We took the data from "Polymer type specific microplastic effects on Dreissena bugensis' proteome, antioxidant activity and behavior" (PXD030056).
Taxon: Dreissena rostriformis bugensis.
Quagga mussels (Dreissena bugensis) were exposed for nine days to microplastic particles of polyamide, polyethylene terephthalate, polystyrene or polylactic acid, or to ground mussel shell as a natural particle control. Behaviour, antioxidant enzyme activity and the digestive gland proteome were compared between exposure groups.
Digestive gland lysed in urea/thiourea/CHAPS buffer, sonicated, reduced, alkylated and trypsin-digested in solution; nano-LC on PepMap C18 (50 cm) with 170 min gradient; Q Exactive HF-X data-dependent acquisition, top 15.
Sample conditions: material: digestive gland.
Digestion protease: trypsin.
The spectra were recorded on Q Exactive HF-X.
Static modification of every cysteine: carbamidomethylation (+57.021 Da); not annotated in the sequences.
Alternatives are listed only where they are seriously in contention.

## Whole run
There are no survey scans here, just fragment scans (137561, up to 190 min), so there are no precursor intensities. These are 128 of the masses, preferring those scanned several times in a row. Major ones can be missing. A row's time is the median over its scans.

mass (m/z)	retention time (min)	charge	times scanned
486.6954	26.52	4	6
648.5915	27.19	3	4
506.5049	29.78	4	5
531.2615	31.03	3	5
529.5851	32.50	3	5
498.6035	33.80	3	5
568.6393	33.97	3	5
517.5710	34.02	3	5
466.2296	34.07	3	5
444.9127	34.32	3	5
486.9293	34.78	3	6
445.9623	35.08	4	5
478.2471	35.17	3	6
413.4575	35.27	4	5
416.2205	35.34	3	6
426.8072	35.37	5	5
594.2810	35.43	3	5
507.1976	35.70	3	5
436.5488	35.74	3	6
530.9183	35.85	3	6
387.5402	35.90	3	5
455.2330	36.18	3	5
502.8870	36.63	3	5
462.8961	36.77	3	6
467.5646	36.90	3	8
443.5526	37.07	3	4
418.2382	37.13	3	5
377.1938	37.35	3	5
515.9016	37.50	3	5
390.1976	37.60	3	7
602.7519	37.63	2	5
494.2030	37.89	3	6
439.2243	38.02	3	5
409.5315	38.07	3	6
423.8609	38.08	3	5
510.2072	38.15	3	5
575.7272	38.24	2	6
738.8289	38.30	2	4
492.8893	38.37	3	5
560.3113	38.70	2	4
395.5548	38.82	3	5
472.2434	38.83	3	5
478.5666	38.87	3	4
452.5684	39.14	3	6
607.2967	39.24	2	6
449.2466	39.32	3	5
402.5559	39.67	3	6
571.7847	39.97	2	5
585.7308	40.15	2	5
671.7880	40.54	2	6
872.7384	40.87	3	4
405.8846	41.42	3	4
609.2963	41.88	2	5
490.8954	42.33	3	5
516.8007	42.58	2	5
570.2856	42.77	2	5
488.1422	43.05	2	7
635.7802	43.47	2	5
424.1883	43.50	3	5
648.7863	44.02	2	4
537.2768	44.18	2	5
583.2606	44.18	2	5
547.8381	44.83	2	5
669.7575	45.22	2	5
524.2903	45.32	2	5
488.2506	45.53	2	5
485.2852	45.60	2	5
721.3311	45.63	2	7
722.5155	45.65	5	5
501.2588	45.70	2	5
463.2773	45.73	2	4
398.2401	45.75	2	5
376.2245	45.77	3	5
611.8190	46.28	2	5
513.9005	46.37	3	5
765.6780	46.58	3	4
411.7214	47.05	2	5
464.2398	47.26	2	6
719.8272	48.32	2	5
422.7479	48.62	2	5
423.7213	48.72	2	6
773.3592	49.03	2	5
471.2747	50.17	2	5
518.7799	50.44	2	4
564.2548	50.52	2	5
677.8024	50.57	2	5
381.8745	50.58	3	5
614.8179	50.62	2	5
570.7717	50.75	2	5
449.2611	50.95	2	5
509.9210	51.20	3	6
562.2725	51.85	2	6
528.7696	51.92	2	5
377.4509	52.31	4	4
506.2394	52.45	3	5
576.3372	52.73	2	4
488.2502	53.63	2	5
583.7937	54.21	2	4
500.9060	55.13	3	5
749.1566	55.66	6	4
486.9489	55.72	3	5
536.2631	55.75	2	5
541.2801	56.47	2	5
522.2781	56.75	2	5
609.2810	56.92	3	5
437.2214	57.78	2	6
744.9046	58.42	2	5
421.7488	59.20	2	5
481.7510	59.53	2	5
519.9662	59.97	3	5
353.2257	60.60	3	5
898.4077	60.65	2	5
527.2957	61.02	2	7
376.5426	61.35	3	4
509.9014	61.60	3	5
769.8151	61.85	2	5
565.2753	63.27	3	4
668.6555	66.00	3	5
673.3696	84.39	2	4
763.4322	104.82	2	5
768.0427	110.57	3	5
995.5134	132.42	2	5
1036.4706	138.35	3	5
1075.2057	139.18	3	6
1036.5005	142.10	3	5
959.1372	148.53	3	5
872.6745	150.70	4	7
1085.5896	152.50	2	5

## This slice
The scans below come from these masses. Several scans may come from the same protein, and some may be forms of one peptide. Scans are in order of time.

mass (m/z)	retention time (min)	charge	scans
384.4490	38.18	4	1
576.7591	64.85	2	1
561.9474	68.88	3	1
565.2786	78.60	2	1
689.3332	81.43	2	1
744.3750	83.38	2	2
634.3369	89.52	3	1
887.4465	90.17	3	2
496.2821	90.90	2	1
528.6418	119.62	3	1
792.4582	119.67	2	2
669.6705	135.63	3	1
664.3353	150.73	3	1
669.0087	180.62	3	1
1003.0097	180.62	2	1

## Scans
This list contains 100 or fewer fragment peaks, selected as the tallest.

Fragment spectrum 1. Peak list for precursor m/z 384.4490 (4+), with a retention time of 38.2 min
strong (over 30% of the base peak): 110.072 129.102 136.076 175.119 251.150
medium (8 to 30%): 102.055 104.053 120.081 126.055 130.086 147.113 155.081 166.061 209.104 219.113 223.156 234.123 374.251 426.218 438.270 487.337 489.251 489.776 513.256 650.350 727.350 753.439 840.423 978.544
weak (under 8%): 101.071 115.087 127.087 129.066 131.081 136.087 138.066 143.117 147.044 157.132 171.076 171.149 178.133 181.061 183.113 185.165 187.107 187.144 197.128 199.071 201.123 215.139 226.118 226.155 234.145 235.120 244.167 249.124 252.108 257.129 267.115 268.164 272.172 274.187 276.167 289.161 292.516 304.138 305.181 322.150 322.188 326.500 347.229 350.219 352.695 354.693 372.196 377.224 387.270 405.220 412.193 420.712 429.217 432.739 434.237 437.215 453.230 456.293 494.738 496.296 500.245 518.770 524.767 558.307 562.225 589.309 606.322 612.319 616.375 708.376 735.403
Fragment matches:
| m/z | ion |
|---|---|
| 175.119 | y1 +R |
| 289.161 | y2 +N |
| 426.218 | y3 +H |
| 513.256 | y4 +S |
| 257.129 | y4^2+ |
| 612.319 | y5 +V |
| 727.350 | y6 +D |
| 840.423 | y7 +I |
| 420.712 | y7^2+ |
| 489.251 | y8^2+ +H |
| 326.500 | y8^3+ |
| 524.767 | y9^2+ +A |
| 199.071 | b2-17 |
| 453.230 | b9-18^2+ |
| 101.071 | a1 |
| 322.188 | int. IAH |
| 437.215 | int. AHID |
| 110.072 | Imm-H |
Hits: {"QSGTIAHIDVSHNR": 0.99}
From: Protein NLRC3 (DPMN_099176, A0A9D4LF03, Dreissena polymorpha)
Likely interfering peptide: VIHPGLPSHPQHELAKR, charge 5, m/z 384.02; its peaks: b3 350.219, y3 374.251, y4 487.337, y5 616.375, y6 753.439, y8 978.544

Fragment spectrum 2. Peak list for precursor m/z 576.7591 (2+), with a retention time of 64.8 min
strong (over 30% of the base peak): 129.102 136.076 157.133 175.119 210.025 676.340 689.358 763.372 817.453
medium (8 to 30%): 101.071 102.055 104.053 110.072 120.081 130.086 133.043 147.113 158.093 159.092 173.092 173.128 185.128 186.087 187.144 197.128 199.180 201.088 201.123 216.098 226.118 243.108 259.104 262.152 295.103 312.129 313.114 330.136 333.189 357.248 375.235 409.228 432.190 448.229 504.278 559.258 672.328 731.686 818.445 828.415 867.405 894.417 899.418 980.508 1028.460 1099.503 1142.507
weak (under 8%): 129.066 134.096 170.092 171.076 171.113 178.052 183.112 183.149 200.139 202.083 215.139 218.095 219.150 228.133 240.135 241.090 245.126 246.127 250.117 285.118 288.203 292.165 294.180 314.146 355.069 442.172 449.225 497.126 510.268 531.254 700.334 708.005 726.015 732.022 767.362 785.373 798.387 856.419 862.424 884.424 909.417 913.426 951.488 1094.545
Fragment matches:
| m/z | ion |
|---|---|
| 175.119 | y1 +R |
| 262.152 | y2 +S |
| 448.229 | y3 +W |
| 676.340 | y5 +VE |
| 763.372 | y6 +S |
| 894.417 | y7 +M |
| 259.104 | b3 +GSN |
| 158.093 | y1-17 |
| 245.126 | y2-17 |
| 559.258 | y4-18 |
| 241.090 | b3-18 |
| 432.190 | int. NMSV |
| 102.055 | Imm-E |
| 104.053 | Imm-M |
| 159.092 | Imm-W |
Hits: {"GSNMSVEWSR": 0.99}
From: SHC-transforming protein 1 (DPMN_115168, A0A9D4QTI0, Dreissena polymorpha)
Likely interfering peptide: LAEELRQEQDNYKNAESLR, charge 4, m/z 577.29; its peaks: b2 185.128, y2 288.203, y3 375.235, y4 504.278, y6 689.358, y7 817.453

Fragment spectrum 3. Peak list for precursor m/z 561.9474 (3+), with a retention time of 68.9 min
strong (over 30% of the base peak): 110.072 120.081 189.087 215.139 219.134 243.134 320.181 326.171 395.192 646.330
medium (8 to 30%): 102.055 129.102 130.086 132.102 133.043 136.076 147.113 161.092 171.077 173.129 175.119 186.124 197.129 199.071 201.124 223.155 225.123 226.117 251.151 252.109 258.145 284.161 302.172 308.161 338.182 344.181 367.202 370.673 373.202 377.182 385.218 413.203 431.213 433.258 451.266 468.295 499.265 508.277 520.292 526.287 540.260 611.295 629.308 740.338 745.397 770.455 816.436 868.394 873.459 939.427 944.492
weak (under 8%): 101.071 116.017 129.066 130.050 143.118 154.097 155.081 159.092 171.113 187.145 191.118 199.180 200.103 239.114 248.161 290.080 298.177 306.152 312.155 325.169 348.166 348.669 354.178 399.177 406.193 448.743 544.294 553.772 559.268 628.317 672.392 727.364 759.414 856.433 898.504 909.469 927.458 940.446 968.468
Fragment matches:
| m/z | ion |
|---|---|
| 147.113 | y1 +K |
| 248.161 | y2 +T |
| 385.218 | y3 +H |
| 499.265 | y4 +N |
| 646.330 | y5 +F |
| 745.397 | y6 +V |
| 373.202 | y6^2+ |
| 816.436 | y7 +A |
| 873.459 | y8 +G |
| 944.492 | y9 +A |
| 251.151 | b2 +HI |
| 338.182 | b3 +S |
| 451.266 | b4 +L |
| 611.295 | b5 +C |
| 306.152 | b5^2+ |
| 740.338 | b6 +E |
| 370.673 | b6^2+ |
| 406.193 | b7^2+ +A |
| 868.394 | b8 +G |
| 939.427 | b9 +A |
| 129.102 | y1-18 |
| 130.086 | y1-17 |
| 367.202 | y3-18 |
| 628.317 | y5-18 |
| 629.308 | y5-17 |
| 856.433 | y8-17 |
| 927.458 | y9-17 |
| 433.258 | b4-18 |
| 223.155 | a2 |
| 200.103 | int. AGA |
| 399.177 | int. FNH |
| 102.055 | Imm-E |
| 110.072 | Imm-H |
| 120.081 | Imm-F |
| 133.043 | Imm-C(cam) |
Hits: {"HISLCEAGAVFNHTK": 0.99}
From: Uncharacterized protein (DPMN_010547, A0A9D4N1Q0, Dreissena polymorpha)

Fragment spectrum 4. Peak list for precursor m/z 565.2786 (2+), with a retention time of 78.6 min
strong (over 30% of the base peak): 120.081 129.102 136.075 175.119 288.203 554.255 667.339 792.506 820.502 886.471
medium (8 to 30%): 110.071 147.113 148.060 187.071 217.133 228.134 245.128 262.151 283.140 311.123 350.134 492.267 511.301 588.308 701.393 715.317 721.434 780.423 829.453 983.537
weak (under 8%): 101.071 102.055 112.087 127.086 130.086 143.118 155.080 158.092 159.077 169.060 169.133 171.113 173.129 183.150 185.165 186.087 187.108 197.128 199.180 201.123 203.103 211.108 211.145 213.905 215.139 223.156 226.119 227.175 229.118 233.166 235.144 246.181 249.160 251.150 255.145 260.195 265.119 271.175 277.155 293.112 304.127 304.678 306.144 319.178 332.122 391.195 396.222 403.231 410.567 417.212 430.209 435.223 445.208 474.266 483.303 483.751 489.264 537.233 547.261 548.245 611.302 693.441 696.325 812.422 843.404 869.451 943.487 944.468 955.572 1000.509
Fragment matches:
| m/z | ion |
|---|---|
| 175.119 | y1 +R |
| 262.151 | y2 +S |
| 391.195 | y3 +E |
| 554.255 | y4 +Y |
| 667.339 | y5 +I |
| 780.423 | y6 +L |
| 943.487 | y7 +Y |
| 1000.509 | y8 +G |
| 187.071 | b2 +Q(+0.98)G |
| 350.134 | b3 +Y |
| 158.092 | y1-17 |
| 537.233 | y4-17 |
| 169.060 | b2-18 |
| 332.122 | b3-18 |
| 445.208 | b4-18 |
| 102.055 | a1 |
| 159.077 | a2 |
| 112.087 | Imm-R-17 |
| 136.075 | Imm-Y |
Hits: {"Q(+0.98)GYLIYESR": 0.99}
From: Uncharacterized protein (DPMN_010547, A0A9D4N1Q0, Dreissena polymorpha)

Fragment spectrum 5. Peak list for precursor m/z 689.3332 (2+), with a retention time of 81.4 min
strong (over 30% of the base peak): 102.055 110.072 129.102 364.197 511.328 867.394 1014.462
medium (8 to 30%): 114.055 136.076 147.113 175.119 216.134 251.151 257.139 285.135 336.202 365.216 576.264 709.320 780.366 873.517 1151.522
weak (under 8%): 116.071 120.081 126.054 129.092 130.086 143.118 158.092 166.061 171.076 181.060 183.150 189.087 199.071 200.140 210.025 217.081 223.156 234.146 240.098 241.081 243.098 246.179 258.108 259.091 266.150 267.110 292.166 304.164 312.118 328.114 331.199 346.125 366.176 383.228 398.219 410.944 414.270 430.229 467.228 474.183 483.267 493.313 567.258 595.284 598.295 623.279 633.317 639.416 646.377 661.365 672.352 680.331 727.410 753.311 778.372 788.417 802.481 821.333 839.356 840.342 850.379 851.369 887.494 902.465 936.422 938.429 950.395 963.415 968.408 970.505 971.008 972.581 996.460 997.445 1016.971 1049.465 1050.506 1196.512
Fragment matches:
| m/z | ion |
|---|---|
| 175.119 | y1 +R |
| 304.164 | y2 +E |
| 467.228 | y3 +Y |
| 595.284 | y4 +Q |
| 709.320 | y5 +N |
| 780.366 | y6 +A |
| 867.394 | y7 +S |
| 1014.462 | y8 +F |
| 1151.522 | y9 +H |
| 576.264 | y9^2+ |
| 114.055 | b1 +(+42.01)-A |
| 364.197 | b3 +LH |
| 598.295 | b5 +FS |
| 158.092 | y1-17 |
| 850.379 | y7-17 |
| 996.460 | y8-18 |
| 997.445 | y8-17 |
| 567.258 | y9-18^2+ |
| 336.202 | a3 |
| 680.331 | precursor-18^2+ |
| 223.156 | int. LH-28 |
| 251.151 | int. LH |
| 257.139 | int. HF-28 |
| 285.135 | int. HF |
| 398.219 | int. LHF |
| 102.055 | Imm-E |
| 110.072 | Imm-H |
| 120.081 | Imm-F |
| 136.076 | Imm-Y |
Hits: {"(+42.01)-ALHFSANQYER": 0.99}
From: Cilia- and flagella-associated protein 126 (DPMN_058191, A0A9D4C1J8, Dreissena polymorpha)

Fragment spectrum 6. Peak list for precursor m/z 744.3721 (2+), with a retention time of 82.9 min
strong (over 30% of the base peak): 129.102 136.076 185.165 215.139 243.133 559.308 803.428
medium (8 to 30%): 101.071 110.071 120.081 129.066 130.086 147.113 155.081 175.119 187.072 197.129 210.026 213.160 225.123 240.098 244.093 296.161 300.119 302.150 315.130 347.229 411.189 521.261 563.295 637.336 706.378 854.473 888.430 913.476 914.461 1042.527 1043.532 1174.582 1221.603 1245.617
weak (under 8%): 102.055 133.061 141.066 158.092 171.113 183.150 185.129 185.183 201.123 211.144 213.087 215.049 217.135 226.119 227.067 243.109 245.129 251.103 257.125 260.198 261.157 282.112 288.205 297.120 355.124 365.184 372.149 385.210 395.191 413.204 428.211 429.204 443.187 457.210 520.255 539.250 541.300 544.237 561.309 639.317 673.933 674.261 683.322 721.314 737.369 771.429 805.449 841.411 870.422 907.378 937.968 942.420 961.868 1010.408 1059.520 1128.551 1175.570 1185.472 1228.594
Fragment matches:
| m/z | ion |
|---|---|
| 147.113 | y1 +K |
| 260.198 | y2 +I |
| 347.229 | y3 +S |
| 559.308 | y5 +PD |
| 706.378 | y6 +F |
| 803.428 | y7 +P |
| 1174.582 | y10 +DQQ |
| 1245.617 | y11 +A |
| 243.133 | b2 +EI |
| 429.204 | b4 +AD |
| 129.102 | y1-18 |
| 130.086 | y1-17 |
| 541.300 | y5-18 |
| 913.476 | y8-18 |
| 914.461 | y8-17 |
| 1042.527 | y9-17 |
| 1228.594 | y11-17 |
| 225.123 | b2-18 |
| 296.161 | b3-18 |
| 411.189 | b4-18 |
| 539.250 | b5-18 |
| 102.055 | a1 |
| 215.139 | a2 |
| 185.129 | int. IA |
| 187.072 | int. AD |
| 201.123 | int. SI |
| 213.087 | int. PD |
| 217.135 | int. PF-28 |
| 226.119 | int. QP |
| 244.093 | int. DQ |
| 245.129 | int. PF |
| 257.125 | int. QQ |
| 300.119 | int. PDS |
| 315.130 | int. ADQ |
| 372.149 | int. DQQ |
| 413.204 | int. PDSI |
| 428.211 | int. IADQ |
| 443.187 | int. ADQQ |
| 457.210 | int. PFPD |
| 544.237 | int. PFPDS |
| 101.071 | Imm-Q |
| 120.081 | Imm-F |
| 1043.532 | y9-17 isotope |
Hits: {"EIADQQPFPDSIK": 0.99}
From: VWFA domain-containing protein (DPMN_182345, A0A9D4I4I2, Dreissena polymorpha)

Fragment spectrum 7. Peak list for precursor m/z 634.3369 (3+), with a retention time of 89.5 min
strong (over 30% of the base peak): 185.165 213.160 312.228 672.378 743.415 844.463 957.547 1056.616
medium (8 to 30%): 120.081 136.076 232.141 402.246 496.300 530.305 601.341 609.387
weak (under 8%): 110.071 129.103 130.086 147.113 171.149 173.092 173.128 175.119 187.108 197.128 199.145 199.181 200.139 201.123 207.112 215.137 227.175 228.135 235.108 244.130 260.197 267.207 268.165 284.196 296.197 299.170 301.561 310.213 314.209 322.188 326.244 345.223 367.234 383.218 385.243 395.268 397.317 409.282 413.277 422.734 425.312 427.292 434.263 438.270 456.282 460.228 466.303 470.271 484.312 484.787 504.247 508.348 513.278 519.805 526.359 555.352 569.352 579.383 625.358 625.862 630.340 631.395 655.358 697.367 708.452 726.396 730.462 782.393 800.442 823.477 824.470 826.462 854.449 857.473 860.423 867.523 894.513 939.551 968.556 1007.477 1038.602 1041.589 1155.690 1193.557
Fragment matches:
| m/z | ion |
|---|---|
| 175.119 | y1 +R |
| 383.218 | y3 +HA |
| 496.300 | y4 +I |
| 609.387 | y5 +I |
| 708.452 | y6 +V |
| 823.477 | y7 +D |
| 894.513 | y8 +A |
| 1041.589 | y9 +F |
| 697.367 | b6 |
| 860.423 | b7 +Y |
| 1007.477 | b8 +F |
| 504.247 | b8^2+ |
| 1193.557 | b10 +AD |
| 110.071 | Imm-H |
| 120.081 | Imm-F |
| 136.076 | Imm-Y |
Hits: {"NTERPVYFADVIIHAR": 0.90}
From: Uncharacterized protein (DPMN_010547, A0A9D4N1Q0, Dreissena polymorpha)
Likely interfering peptide: IVVLTAAAQGIGR, charge 2, m/z 634.89; its peaks: b2 213.160, y2 232.141, b3 312.228, y3 345.223, y4 402.246, b4 425.312, b5 526.359, y5 530.305, y6 601.341, y7 672.378, y8 743.415, y9 844.463, y10 957.547, y11 1056.616, y12 1155.690

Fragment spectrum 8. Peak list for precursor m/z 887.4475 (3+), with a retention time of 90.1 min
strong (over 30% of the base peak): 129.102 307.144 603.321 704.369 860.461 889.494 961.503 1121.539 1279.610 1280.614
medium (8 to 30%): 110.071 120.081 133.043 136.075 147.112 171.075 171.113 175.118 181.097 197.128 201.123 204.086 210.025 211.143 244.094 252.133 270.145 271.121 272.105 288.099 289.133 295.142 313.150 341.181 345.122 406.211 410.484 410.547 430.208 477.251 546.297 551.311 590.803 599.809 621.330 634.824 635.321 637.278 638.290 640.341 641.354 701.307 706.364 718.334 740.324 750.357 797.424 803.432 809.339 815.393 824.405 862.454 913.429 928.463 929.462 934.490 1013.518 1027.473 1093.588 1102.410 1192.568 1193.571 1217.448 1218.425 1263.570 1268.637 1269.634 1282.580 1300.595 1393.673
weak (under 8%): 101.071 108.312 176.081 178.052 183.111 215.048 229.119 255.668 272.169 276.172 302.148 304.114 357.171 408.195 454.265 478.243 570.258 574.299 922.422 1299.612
Fragment matches: none made
Hits: no reliable match

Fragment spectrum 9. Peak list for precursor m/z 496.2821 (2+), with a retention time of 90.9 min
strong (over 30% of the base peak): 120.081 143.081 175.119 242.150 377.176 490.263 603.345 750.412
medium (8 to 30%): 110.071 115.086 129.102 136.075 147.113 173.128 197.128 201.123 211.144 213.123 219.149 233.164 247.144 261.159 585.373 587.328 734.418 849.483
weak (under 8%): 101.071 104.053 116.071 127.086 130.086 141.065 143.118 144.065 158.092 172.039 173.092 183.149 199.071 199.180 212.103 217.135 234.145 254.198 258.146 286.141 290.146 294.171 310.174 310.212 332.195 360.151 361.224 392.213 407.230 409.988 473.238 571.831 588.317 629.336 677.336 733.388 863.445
Fragment matches:
| m/z | ion |
|---|---|
| 175.119 | y1 +R |
| 290.146 | y2 +D |
| 377.176 | y3 +S |
| 490.263 | y4 +L |
| 603.345 | y5 +L |
| 750.412 | y6 +F |
| 849.483 | y7 +V |
| 143.081 | b2 +AA |
| 242.150 | b3 +V |
| 158.092 | y1-17 |
| 360.151 | y3-17 |
| 473.238 | y4-17 |
| 733.388 | y6-17 |
| 115.086 | a2 |
| 173.128 | int. LS-28 |
| 201.123 | int. LS |
| 219.149 | int. VF-28 |
| 233.164 | int. FL-28 |
| 247.144 | int. VF |
| 261.159 | int. FL |
| 120.081 | Imm-F |
Hits: {"AAVFLLSDR": 0.99}
From: L-xylulose reductase (DPMN_032343, A0A9D4M1K0, Dreissena polymorpha)

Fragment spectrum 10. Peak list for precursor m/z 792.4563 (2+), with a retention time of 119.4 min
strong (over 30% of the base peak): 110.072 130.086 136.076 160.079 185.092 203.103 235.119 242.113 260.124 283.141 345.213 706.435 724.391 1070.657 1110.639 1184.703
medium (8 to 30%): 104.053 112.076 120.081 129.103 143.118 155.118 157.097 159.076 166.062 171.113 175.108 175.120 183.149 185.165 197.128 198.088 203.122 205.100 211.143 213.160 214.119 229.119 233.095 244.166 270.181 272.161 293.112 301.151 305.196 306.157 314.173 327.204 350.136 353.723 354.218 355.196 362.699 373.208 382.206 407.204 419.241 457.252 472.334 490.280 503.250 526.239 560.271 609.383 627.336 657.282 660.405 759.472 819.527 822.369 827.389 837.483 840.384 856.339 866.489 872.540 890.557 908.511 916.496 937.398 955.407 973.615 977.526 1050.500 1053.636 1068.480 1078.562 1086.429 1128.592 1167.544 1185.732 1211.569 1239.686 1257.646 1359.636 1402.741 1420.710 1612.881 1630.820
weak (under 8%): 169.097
Fragment matches:
| m/z | ion |
|---|---|
| 175.120 | y1 +R |
| 660.405 | y6 |
| 759.472 | y7 +V |
| 973.615 | y9 +TI |
| 1070.657 | y10 +P |
| 1184.703 | y11 +N |
| 214.119 | b2 +VN |
| 301.151 | b3 +S |
| 1239.686 | b12 |
| 1053.636 | y10-17 |
| 283.141 | b3-18 |
| 382.206 | b4-18 |
Hits: {"VNSVNPTIVLTTLGR": 0.99}
From: L-xylulose reductase (DPMN_032343, A0A9D4M1K0, Dreissena polymorpha)
Likely interfering peptide: TTGIVMDSGDGVSHTVPIYEGYALPHAILR, charge 4, m/z 793.16; its peaks: b2 203.103, b3 260.124, b4 373.208, y5 609.383, y6 706.435, y8 890.557, y10 1110.639, y12 1402.741, y14 1612.881

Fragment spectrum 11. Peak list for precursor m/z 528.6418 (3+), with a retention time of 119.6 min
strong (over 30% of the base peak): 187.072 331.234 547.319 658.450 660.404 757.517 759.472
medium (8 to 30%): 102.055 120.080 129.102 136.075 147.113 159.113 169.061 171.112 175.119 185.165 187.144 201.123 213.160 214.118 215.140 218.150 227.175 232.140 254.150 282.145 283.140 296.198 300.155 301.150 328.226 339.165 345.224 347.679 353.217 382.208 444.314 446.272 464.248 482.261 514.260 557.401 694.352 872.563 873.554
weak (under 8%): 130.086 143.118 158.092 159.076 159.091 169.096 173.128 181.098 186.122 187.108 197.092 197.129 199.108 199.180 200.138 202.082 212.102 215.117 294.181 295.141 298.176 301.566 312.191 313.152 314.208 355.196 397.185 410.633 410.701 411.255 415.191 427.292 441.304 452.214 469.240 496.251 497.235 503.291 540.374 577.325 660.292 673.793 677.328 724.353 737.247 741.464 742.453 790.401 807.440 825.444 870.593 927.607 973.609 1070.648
Same neutral mass as scan 10, in a different charge state and at about the same time. The peaks in common include scan 10's b2, b3, y1, y6, y7, y9 and y10.
Fragment matches:
| m/z | ion |
|---|---|
| 175.119 | y1 +R |
| 232.140 | y2 +G |
| 345.224 | y3 +L |
| 446.272 | y4 +T |
| 547.319 | y5 +T |
| 660.404 | y6 +L |
| 759.472 | y7 +V |
| 872.563 | y8 +I |
| 973.609 | y9 +T |
| 1070.648 | y10 +P |
| 214.118 | b2 +VN |
| 301.150 | b3 +S |
| 514.260 | b5 +VN |
| 825.444 | b8 +PTI |
| 158.092 | y1-17 |
| 741.464 | y7-18 |
| 742.453 | y7-17 |
| 197.092 | b2-17 |
| 283.140 | b3-18 |
| 382.208 | b4-18 |
| 496.251 | b5-18 |
| 497.235 | b5-17 |
| 694.352 | b7-18 |
| 807.440 | b8-18 |
| 186.122 | a2 |
| 294.181 | int. PTI-18 |
| 295.141 | int. NPT-18 |
| 296.198 | int. TIV-18 |
| 312.191 | int. PTI |
| 313.152 | int. NPT |
| 314.208 | int. TIV |
| 415.191 | int. NSVN |
| 427.292 | int. TIVL |
Hits: {"VNSVNPTIVLTTLGR": 0.99}
From: L-xylulose reductase (DPMN_032343, A0A9D4M1K0, Dreissena polymorpha)
Likely interfering peptide: EGLVTLILAK, charge 2, m/z 528.84; its peaks: y1 147.113, b2 187.072, y2 218.150, b3 300.155, y3 331.234, y4 444.314, y5 557.401, y6 658.450, y7 757.517

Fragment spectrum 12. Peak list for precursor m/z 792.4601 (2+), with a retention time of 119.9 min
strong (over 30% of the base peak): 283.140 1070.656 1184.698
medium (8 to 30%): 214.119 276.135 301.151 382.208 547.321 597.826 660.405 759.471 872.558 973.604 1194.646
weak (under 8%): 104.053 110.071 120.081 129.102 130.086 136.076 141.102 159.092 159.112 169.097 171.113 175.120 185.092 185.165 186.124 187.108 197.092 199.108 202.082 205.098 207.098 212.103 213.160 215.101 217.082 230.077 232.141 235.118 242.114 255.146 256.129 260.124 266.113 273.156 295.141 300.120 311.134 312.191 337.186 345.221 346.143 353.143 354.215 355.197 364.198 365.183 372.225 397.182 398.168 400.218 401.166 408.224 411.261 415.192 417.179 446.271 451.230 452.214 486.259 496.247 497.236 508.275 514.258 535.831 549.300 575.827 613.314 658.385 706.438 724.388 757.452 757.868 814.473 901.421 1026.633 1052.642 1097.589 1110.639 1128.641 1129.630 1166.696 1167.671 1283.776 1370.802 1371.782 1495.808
Same neutral mass as scan 11, at another charge and at about the same time. Recurring here: that scan's y3, y4, y5, y6, y7, y8, y9 and y10.
Fragment matches:
| m/z | ion |
|---|---|
| 175.120 | y1 +R |
| 232.141 | y2 +G |
| 345.221 | y3 +L |
| 446.271 | y4 +T |
| 547.321 | y5 +T |
| 660.405 | y6 +L |
| 759.471 | y7 +V |
| 872.558 | y8 +I |
| 973.604 | y9 +T |
| 1070.656 | y10 +P |
| 535.831 | y10^2+ |
| 1184.698 | y11 +N |
| 1283.776 | y12 +V |
| 1370.802 | y13 +S |
| 214.119 | b2 +VN |
| 301.151 | b3 +S |
| 400.218 | b4 +V |
| 514.258 | b5 +N |
| 1052.642 | y10-18 |
| 1166.696 | y11-18 |
| 1167.671 | y11-17 |
| 197.092 | b2-17 |
| 283.140 | b3-18 |
| 382.208 | b4-18 |
| 496.247 | b5-18 |
| 497.236 | b5-17 |
| 186.124 | a2 |
| 273.156 | a3 |
| 372.225 | a4 |
| 159.112 | int. SV-28 |
| 169.097 | int. SV-18 |
| 171.113 | int. LG |
| 185.165 | int. IV-28 |
| 187.108 | int. SV |
| 199.108 | int. PT |
| 202.082 | int. NS |
| 212.103 | int. NP |
| 213.160 | int. IV |
| 312.191 | int. PTI |
| 411.261 | int. PTIV |
| 415.192 | int. NSVN |
Hits: {"VNSVNPTIVLTTLGR": 0.99}
From: L-xylulose reductase (DPMN_032343, A0A9D4M1K0, Dreissena polymorpha)

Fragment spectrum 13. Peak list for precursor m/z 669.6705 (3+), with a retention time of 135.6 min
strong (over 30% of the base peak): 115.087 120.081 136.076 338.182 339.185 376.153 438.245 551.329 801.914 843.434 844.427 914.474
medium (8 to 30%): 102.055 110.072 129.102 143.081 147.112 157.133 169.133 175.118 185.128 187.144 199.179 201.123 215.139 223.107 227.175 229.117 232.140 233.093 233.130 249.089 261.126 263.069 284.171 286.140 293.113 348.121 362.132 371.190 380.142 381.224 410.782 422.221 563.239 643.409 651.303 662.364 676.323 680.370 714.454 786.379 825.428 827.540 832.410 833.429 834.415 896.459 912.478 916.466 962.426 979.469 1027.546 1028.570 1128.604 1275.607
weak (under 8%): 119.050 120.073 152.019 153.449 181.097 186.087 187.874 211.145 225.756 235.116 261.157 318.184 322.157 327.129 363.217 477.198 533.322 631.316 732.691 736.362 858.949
Fragment matches:
| m/z | ion |
|---|---|
| 147.112 | y1 +K |
| 284.171 | y2 +H |
| 381.224 | y3 +P |
| 438.245 | y4 +G |
| 551.329 | y5 +L |
| 680.370 | y6 +E |
| 843.434 | y7 +Y |
| 422.221 | y7^2+ |
| 914.474 | y8 +A |
| 1027.546 | y9 +L |
| 1128.604 | y10 +T |
| 143.081 | b2 +AA |
| 371.190 | b4 +LD |
| 631.316 | b6 +M(+15.99)L |
| 129.102 | y1-18 |
| 662.364 | y6-18 |
| 825.428 | y7-18 |
| 896.459 | y8-18 |
| 962.426 | b9-18 |
| 115.087 | a2 |
| 376.153 | int. LDM(+15.99) |
| 477.198 | int. DM(+15.99)LT |
| 102.055 | Imm-E |
| 110.072 | Imm-H |
| 136.076 | Imm-Y |
Hits: {"AALDM(+15.99)LTM(+15.99)TLAYELGPHK": 0.99}
From: L-xylulose reductase (DPMN_032343, A0A9D4M1K0, Dreissena polymorpha)

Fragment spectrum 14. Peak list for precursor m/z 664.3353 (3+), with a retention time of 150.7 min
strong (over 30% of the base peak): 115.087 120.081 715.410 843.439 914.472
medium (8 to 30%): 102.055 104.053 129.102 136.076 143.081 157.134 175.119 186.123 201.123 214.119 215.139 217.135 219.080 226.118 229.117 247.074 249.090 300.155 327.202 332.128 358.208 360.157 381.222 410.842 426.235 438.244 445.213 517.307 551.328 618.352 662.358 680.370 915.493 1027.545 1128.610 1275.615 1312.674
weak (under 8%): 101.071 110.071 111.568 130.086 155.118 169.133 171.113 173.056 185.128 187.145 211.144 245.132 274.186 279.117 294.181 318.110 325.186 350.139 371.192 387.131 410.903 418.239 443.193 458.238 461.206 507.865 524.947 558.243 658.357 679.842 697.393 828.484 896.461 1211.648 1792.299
Compared with scan 13, the neutral mass is about 16.01 Da lighter. Shared peaks include scan 13's y3, y4, y5, y6, y7, y8, y9 and y10.
Fragment matches:
| m/z | ion |
|---|---|
| 381.222 | y3 +PHK |
| 438.244 | y4 +G |
| 551.328 | y5 +L |
| 680.370 | y6 +E |
| 843.439 | y7 +Y |
| 914.472 | y8 +A |
| 1027.545 | y9 +L |
| 1128.610 | y10 +T |
| 1275.615 | y11 +M(+15.99) |
| 143.081 | b2 +AA |
| 371.192 | b4 +LD |
| 129.102 | y1-18 |
| 130.086 | y1-17 |
| 662.358 | y6-18 |
| 896.461 | y8-18 |
| 679.842 | y12-18^2+ |
| 115.087 | a2 |
| 300.155 | int. ALD |
| 332.128 | int. TM(+15.99)T-18 |
| 350.139 | int. TM(+15.99)T |
| 360.157 | int. LDM |
| 461.206 | int. DMLT |
| 102.055 | Imm-E |
| 104.053 | Imm-M |
| 110.071 | Imm-H |
| 136.076 | Imm-Y |
Hits: {"AALDMLTM(+15.99)TLAYELGPHK": 0.65, "AALDM(+15.99)LTMTLAYELGPHK": 0.35}
From: L-xylulose reductase (DPMN_032343, A0A9D4M1K0, Dreissena polymorpha)

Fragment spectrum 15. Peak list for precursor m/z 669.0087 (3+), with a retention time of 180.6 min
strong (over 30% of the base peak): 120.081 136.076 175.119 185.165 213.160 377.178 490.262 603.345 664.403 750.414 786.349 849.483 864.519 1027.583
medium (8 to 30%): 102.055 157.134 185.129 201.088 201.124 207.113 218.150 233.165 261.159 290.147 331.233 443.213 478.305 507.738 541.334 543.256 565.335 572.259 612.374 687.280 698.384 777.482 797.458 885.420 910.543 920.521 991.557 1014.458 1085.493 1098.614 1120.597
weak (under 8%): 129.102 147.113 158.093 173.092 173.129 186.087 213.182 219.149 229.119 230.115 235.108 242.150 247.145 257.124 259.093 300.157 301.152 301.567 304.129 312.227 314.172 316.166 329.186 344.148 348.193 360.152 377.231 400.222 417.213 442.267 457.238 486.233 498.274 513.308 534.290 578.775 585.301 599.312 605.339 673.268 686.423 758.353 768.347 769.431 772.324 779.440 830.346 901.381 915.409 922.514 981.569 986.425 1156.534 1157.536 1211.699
Against scan 9, this peptide measures about 1013.45 Da heavier. Recurring here: scan 9's y1, y2, y3, y4, y5, y6 and y7. Shifted by that mass: scan 9's b2 to 1156.534 (b11 here).
Fragment matches:
| m/z | ion |
|---|---|
| 175.119 | y1 +R |
| 290.147 | y2 +D |
| 377.178 | y3 +S |
| 490.262 | y4 +L |
| 603.345 | y5 +L |
| 750.414 | y6 +F |
| 849.483 | y7 +V |
| 920.521 | y8 +A |
| 991.557 | y9 +A |
| 1120.597 | y10 +E |
| 185.129 | b2 +LA |
| 314.172 | b3 +E |
| 443.213 | b4 +E |
| 572.259 | b5 +E |
| 687.280 | b6 +D |
| 786.349 | b7 +V |
| 885.420 | b8 +V |
| 1014.458 | b9 +E |
| 1085.493 | b10 +A |
| 1156.534 | b11 +A |
| 158.093 | y1-17 |
| 360.152 | y3-17 |
| 768.347 | b7-18 |
| 157.134 | a2 |
| 758.353 | a7 |
| 173.092 | int. AE-28 |
| 173.129 | int. LS-28 |
| 201.088 | int. AE |
| 201.124 | int. LS |
| 219.149 | int. VF-28 |
| 229.119 | int. VE |
| 233.165 | int. FL-28 |
| 242.150 | int. AAV |
| 247.145 | int. VF |
| 259.093 | int. EE |
| 261.159 | int. FL |
| 300.157 | int. VEA |
| 344.148 | int. EDV |
| 102.055 | Imm-E |
| 120.081 | Imm-F |
| 1157.536 | b11 isotope |
Hits: {"LAEEEDVVEAAVFLLSDR": 0.99}
From: L-xylulose reductase (DPMN_032343, A0A9D4M1K0, Dreissena polymorpha)

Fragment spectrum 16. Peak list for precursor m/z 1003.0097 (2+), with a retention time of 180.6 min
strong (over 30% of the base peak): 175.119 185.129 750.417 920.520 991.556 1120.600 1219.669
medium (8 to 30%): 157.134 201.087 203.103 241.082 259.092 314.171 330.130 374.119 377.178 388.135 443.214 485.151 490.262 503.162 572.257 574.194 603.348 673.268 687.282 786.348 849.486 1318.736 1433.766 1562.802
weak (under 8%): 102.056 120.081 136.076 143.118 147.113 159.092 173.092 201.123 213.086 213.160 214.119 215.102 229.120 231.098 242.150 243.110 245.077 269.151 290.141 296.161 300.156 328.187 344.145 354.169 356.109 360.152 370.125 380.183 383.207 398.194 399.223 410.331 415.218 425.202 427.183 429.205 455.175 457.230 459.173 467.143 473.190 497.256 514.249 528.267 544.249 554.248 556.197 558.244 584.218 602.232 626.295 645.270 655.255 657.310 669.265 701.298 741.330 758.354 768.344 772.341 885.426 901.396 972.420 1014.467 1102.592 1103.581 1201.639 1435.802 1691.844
The same neutral mass as scan 15, in a different charge state and at about the same time. Shared peaks include scan 15's y3, y4, y5, y6, y7, y8, y9 and y10.
Fragment matches:
| m/z | ion |
|---|---|
| 175.119 | y1 +R |
| 377.178 | y3 +SD |
| 490.262 | y4 +L |
| 603.348 | y5 +L |
| 750.417 | y6 +F |
| 849.486 | y7 +V |
| 920.520 | y8 +A |
| 991.556 | y9 +A |
| 1120.600 | y10 +E |
| 1219.669 | y11 +V |
| 1318.736 | y12 +V |
| 1433.766 | y13 +D |
| 1562.802 | y14 +E |
| 1691.844 | y15 +E |
| 185.129 | b2 +LA |
| 314.171 | b3 +E |
| 443.214 | b4 +E |
| 572.257 | b5 +E |
| 687.282 | b6 +D |
| 786.348 | b7 +V |
| 885.426 | b8 +V |
| 1014.467 | b9 +E |
| 360.152 | y3-17 |
| 1102.592 | y10-18 |
| 1103.581 | y10-17 |
| 296.161 | b3-18 |
| 425.202 | b4-18 |
| 554.248 | b5-18 |
| 768.344 | b7-18 |
| 157.134 | a2 |
| 415.218 | a4 |
| 758.354 | a7 |
| 173.092 | int. AE-28 |
| 201.087 | int. AE |
| 201.123 | int. LS |
| 215.102 | int. DV |
| 229.120 | int. VE |
| 231.098 | int. EE-28 |
| 241.082 | int. EE-18 |
| 242.150 | int. AAV |
| 245.077 | int. ED |
| 259.092 | int. EE |
| 300.156 | int. VEA |
| 328.187 | int. VVE |
| 330.130 | int. AEE |
| 344.145 | int. EDV |
| 356.109 | int. EED-18 |
| 370.125 | int. EEE-18 |
| 374.119 | int. EED |
| 388.135 | int. EEE |
| 399.223 | int. VVEA |
| 459.173 | int. AEEE |
| 473.190 | int. EEDV |
| 503.162 | int. EEED |
| 102.056 | Imm-E |
| 120.081 | Imm-F |
Hits: {"LAEEEDVVEAAVFLLSDR": 0.99}
From: L-xylulose reductase (DPMN_032343, A0A9D4M1K0, Dreissena polymorpha)

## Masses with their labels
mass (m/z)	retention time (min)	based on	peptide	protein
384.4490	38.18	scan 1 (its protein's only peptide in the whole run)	QSGTIAHIDVSHNR	Protein NLRC3 (A0A9D4LF03) (rests on one peptide)
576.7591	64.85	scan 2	GSNMSVEWSR	SHC-transforming protein 1 (A0A9D4QTI0)
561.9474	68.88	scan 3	HISLCEAGAVFNHTK	Uncharacterized protein (A0A9D4N1Q0)
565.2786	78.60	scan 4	Q(+0.98)GYLIYESR	Uncharacterized protein (A0A9D4N1Q0)
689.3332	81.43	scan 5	(+42.01)-ALHFSANQYER	Cilia- and flagella-associated protein 126 (A0A9D4C1J8)
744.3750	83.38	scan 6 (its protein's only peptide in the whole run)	EIADQQPFPDSIK	VWFA domain-containing protein (A0A9D4I4I2) (rests on one peptide)
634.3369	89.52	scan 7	NTERPVYFADVIIHAR	Uncharacterized protein (A0A9D4N1Q0)
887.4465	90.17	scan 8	unassigned	-
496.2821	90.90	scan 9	AAVFLLSDR	L-xylulose reductase (A0A9D4M1K0)
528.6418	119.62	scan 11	VNSVNPTIVLTTLGR	L-xylulose reductase (A0A9D4M1K0)
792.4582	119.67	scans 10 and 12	VNSVNPTIVLTTLGR	L-xylulose reductase (A0A9D4M1K0)
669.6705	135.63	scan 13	AALDM(+15.99)LTM(+15.99)TLAYELGPHK	L-xylulose reductase (A0A9D4M1K0)
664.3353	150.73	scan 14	AALDMLTM(+15.99)TLAYELGPHK (site uncertain)	L-xylulose reductase (A0A9D4M1K0)
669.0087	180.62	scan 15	LAEEEDVVEAAVFLLSDR	L-xylulose reductase (A0A9D4M1K0)
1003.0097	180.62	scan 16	LAEEEDVVEAAVFLLSDR	L-xylulose reductase (A0A9D4M1K0)

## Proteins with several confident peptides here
- Scans 3, 4 and 7: 3 peptides of Uncharacterized protein (DPMN_010547, A0A9D4N1Q0, Dreissena polymorpha). These scans cover residues 61-69 and 106-136 of its 306 residues.
- Scans 9, 10, 11, 12, 13, 14, 15 and 16: 4 peptides of L-xylulose reductase (DPMN_032343, A0A9D4M1K0, Dreissena polymorpha). These scans cover residues 159-176, 179-193 and 214-231 of its 251 residues.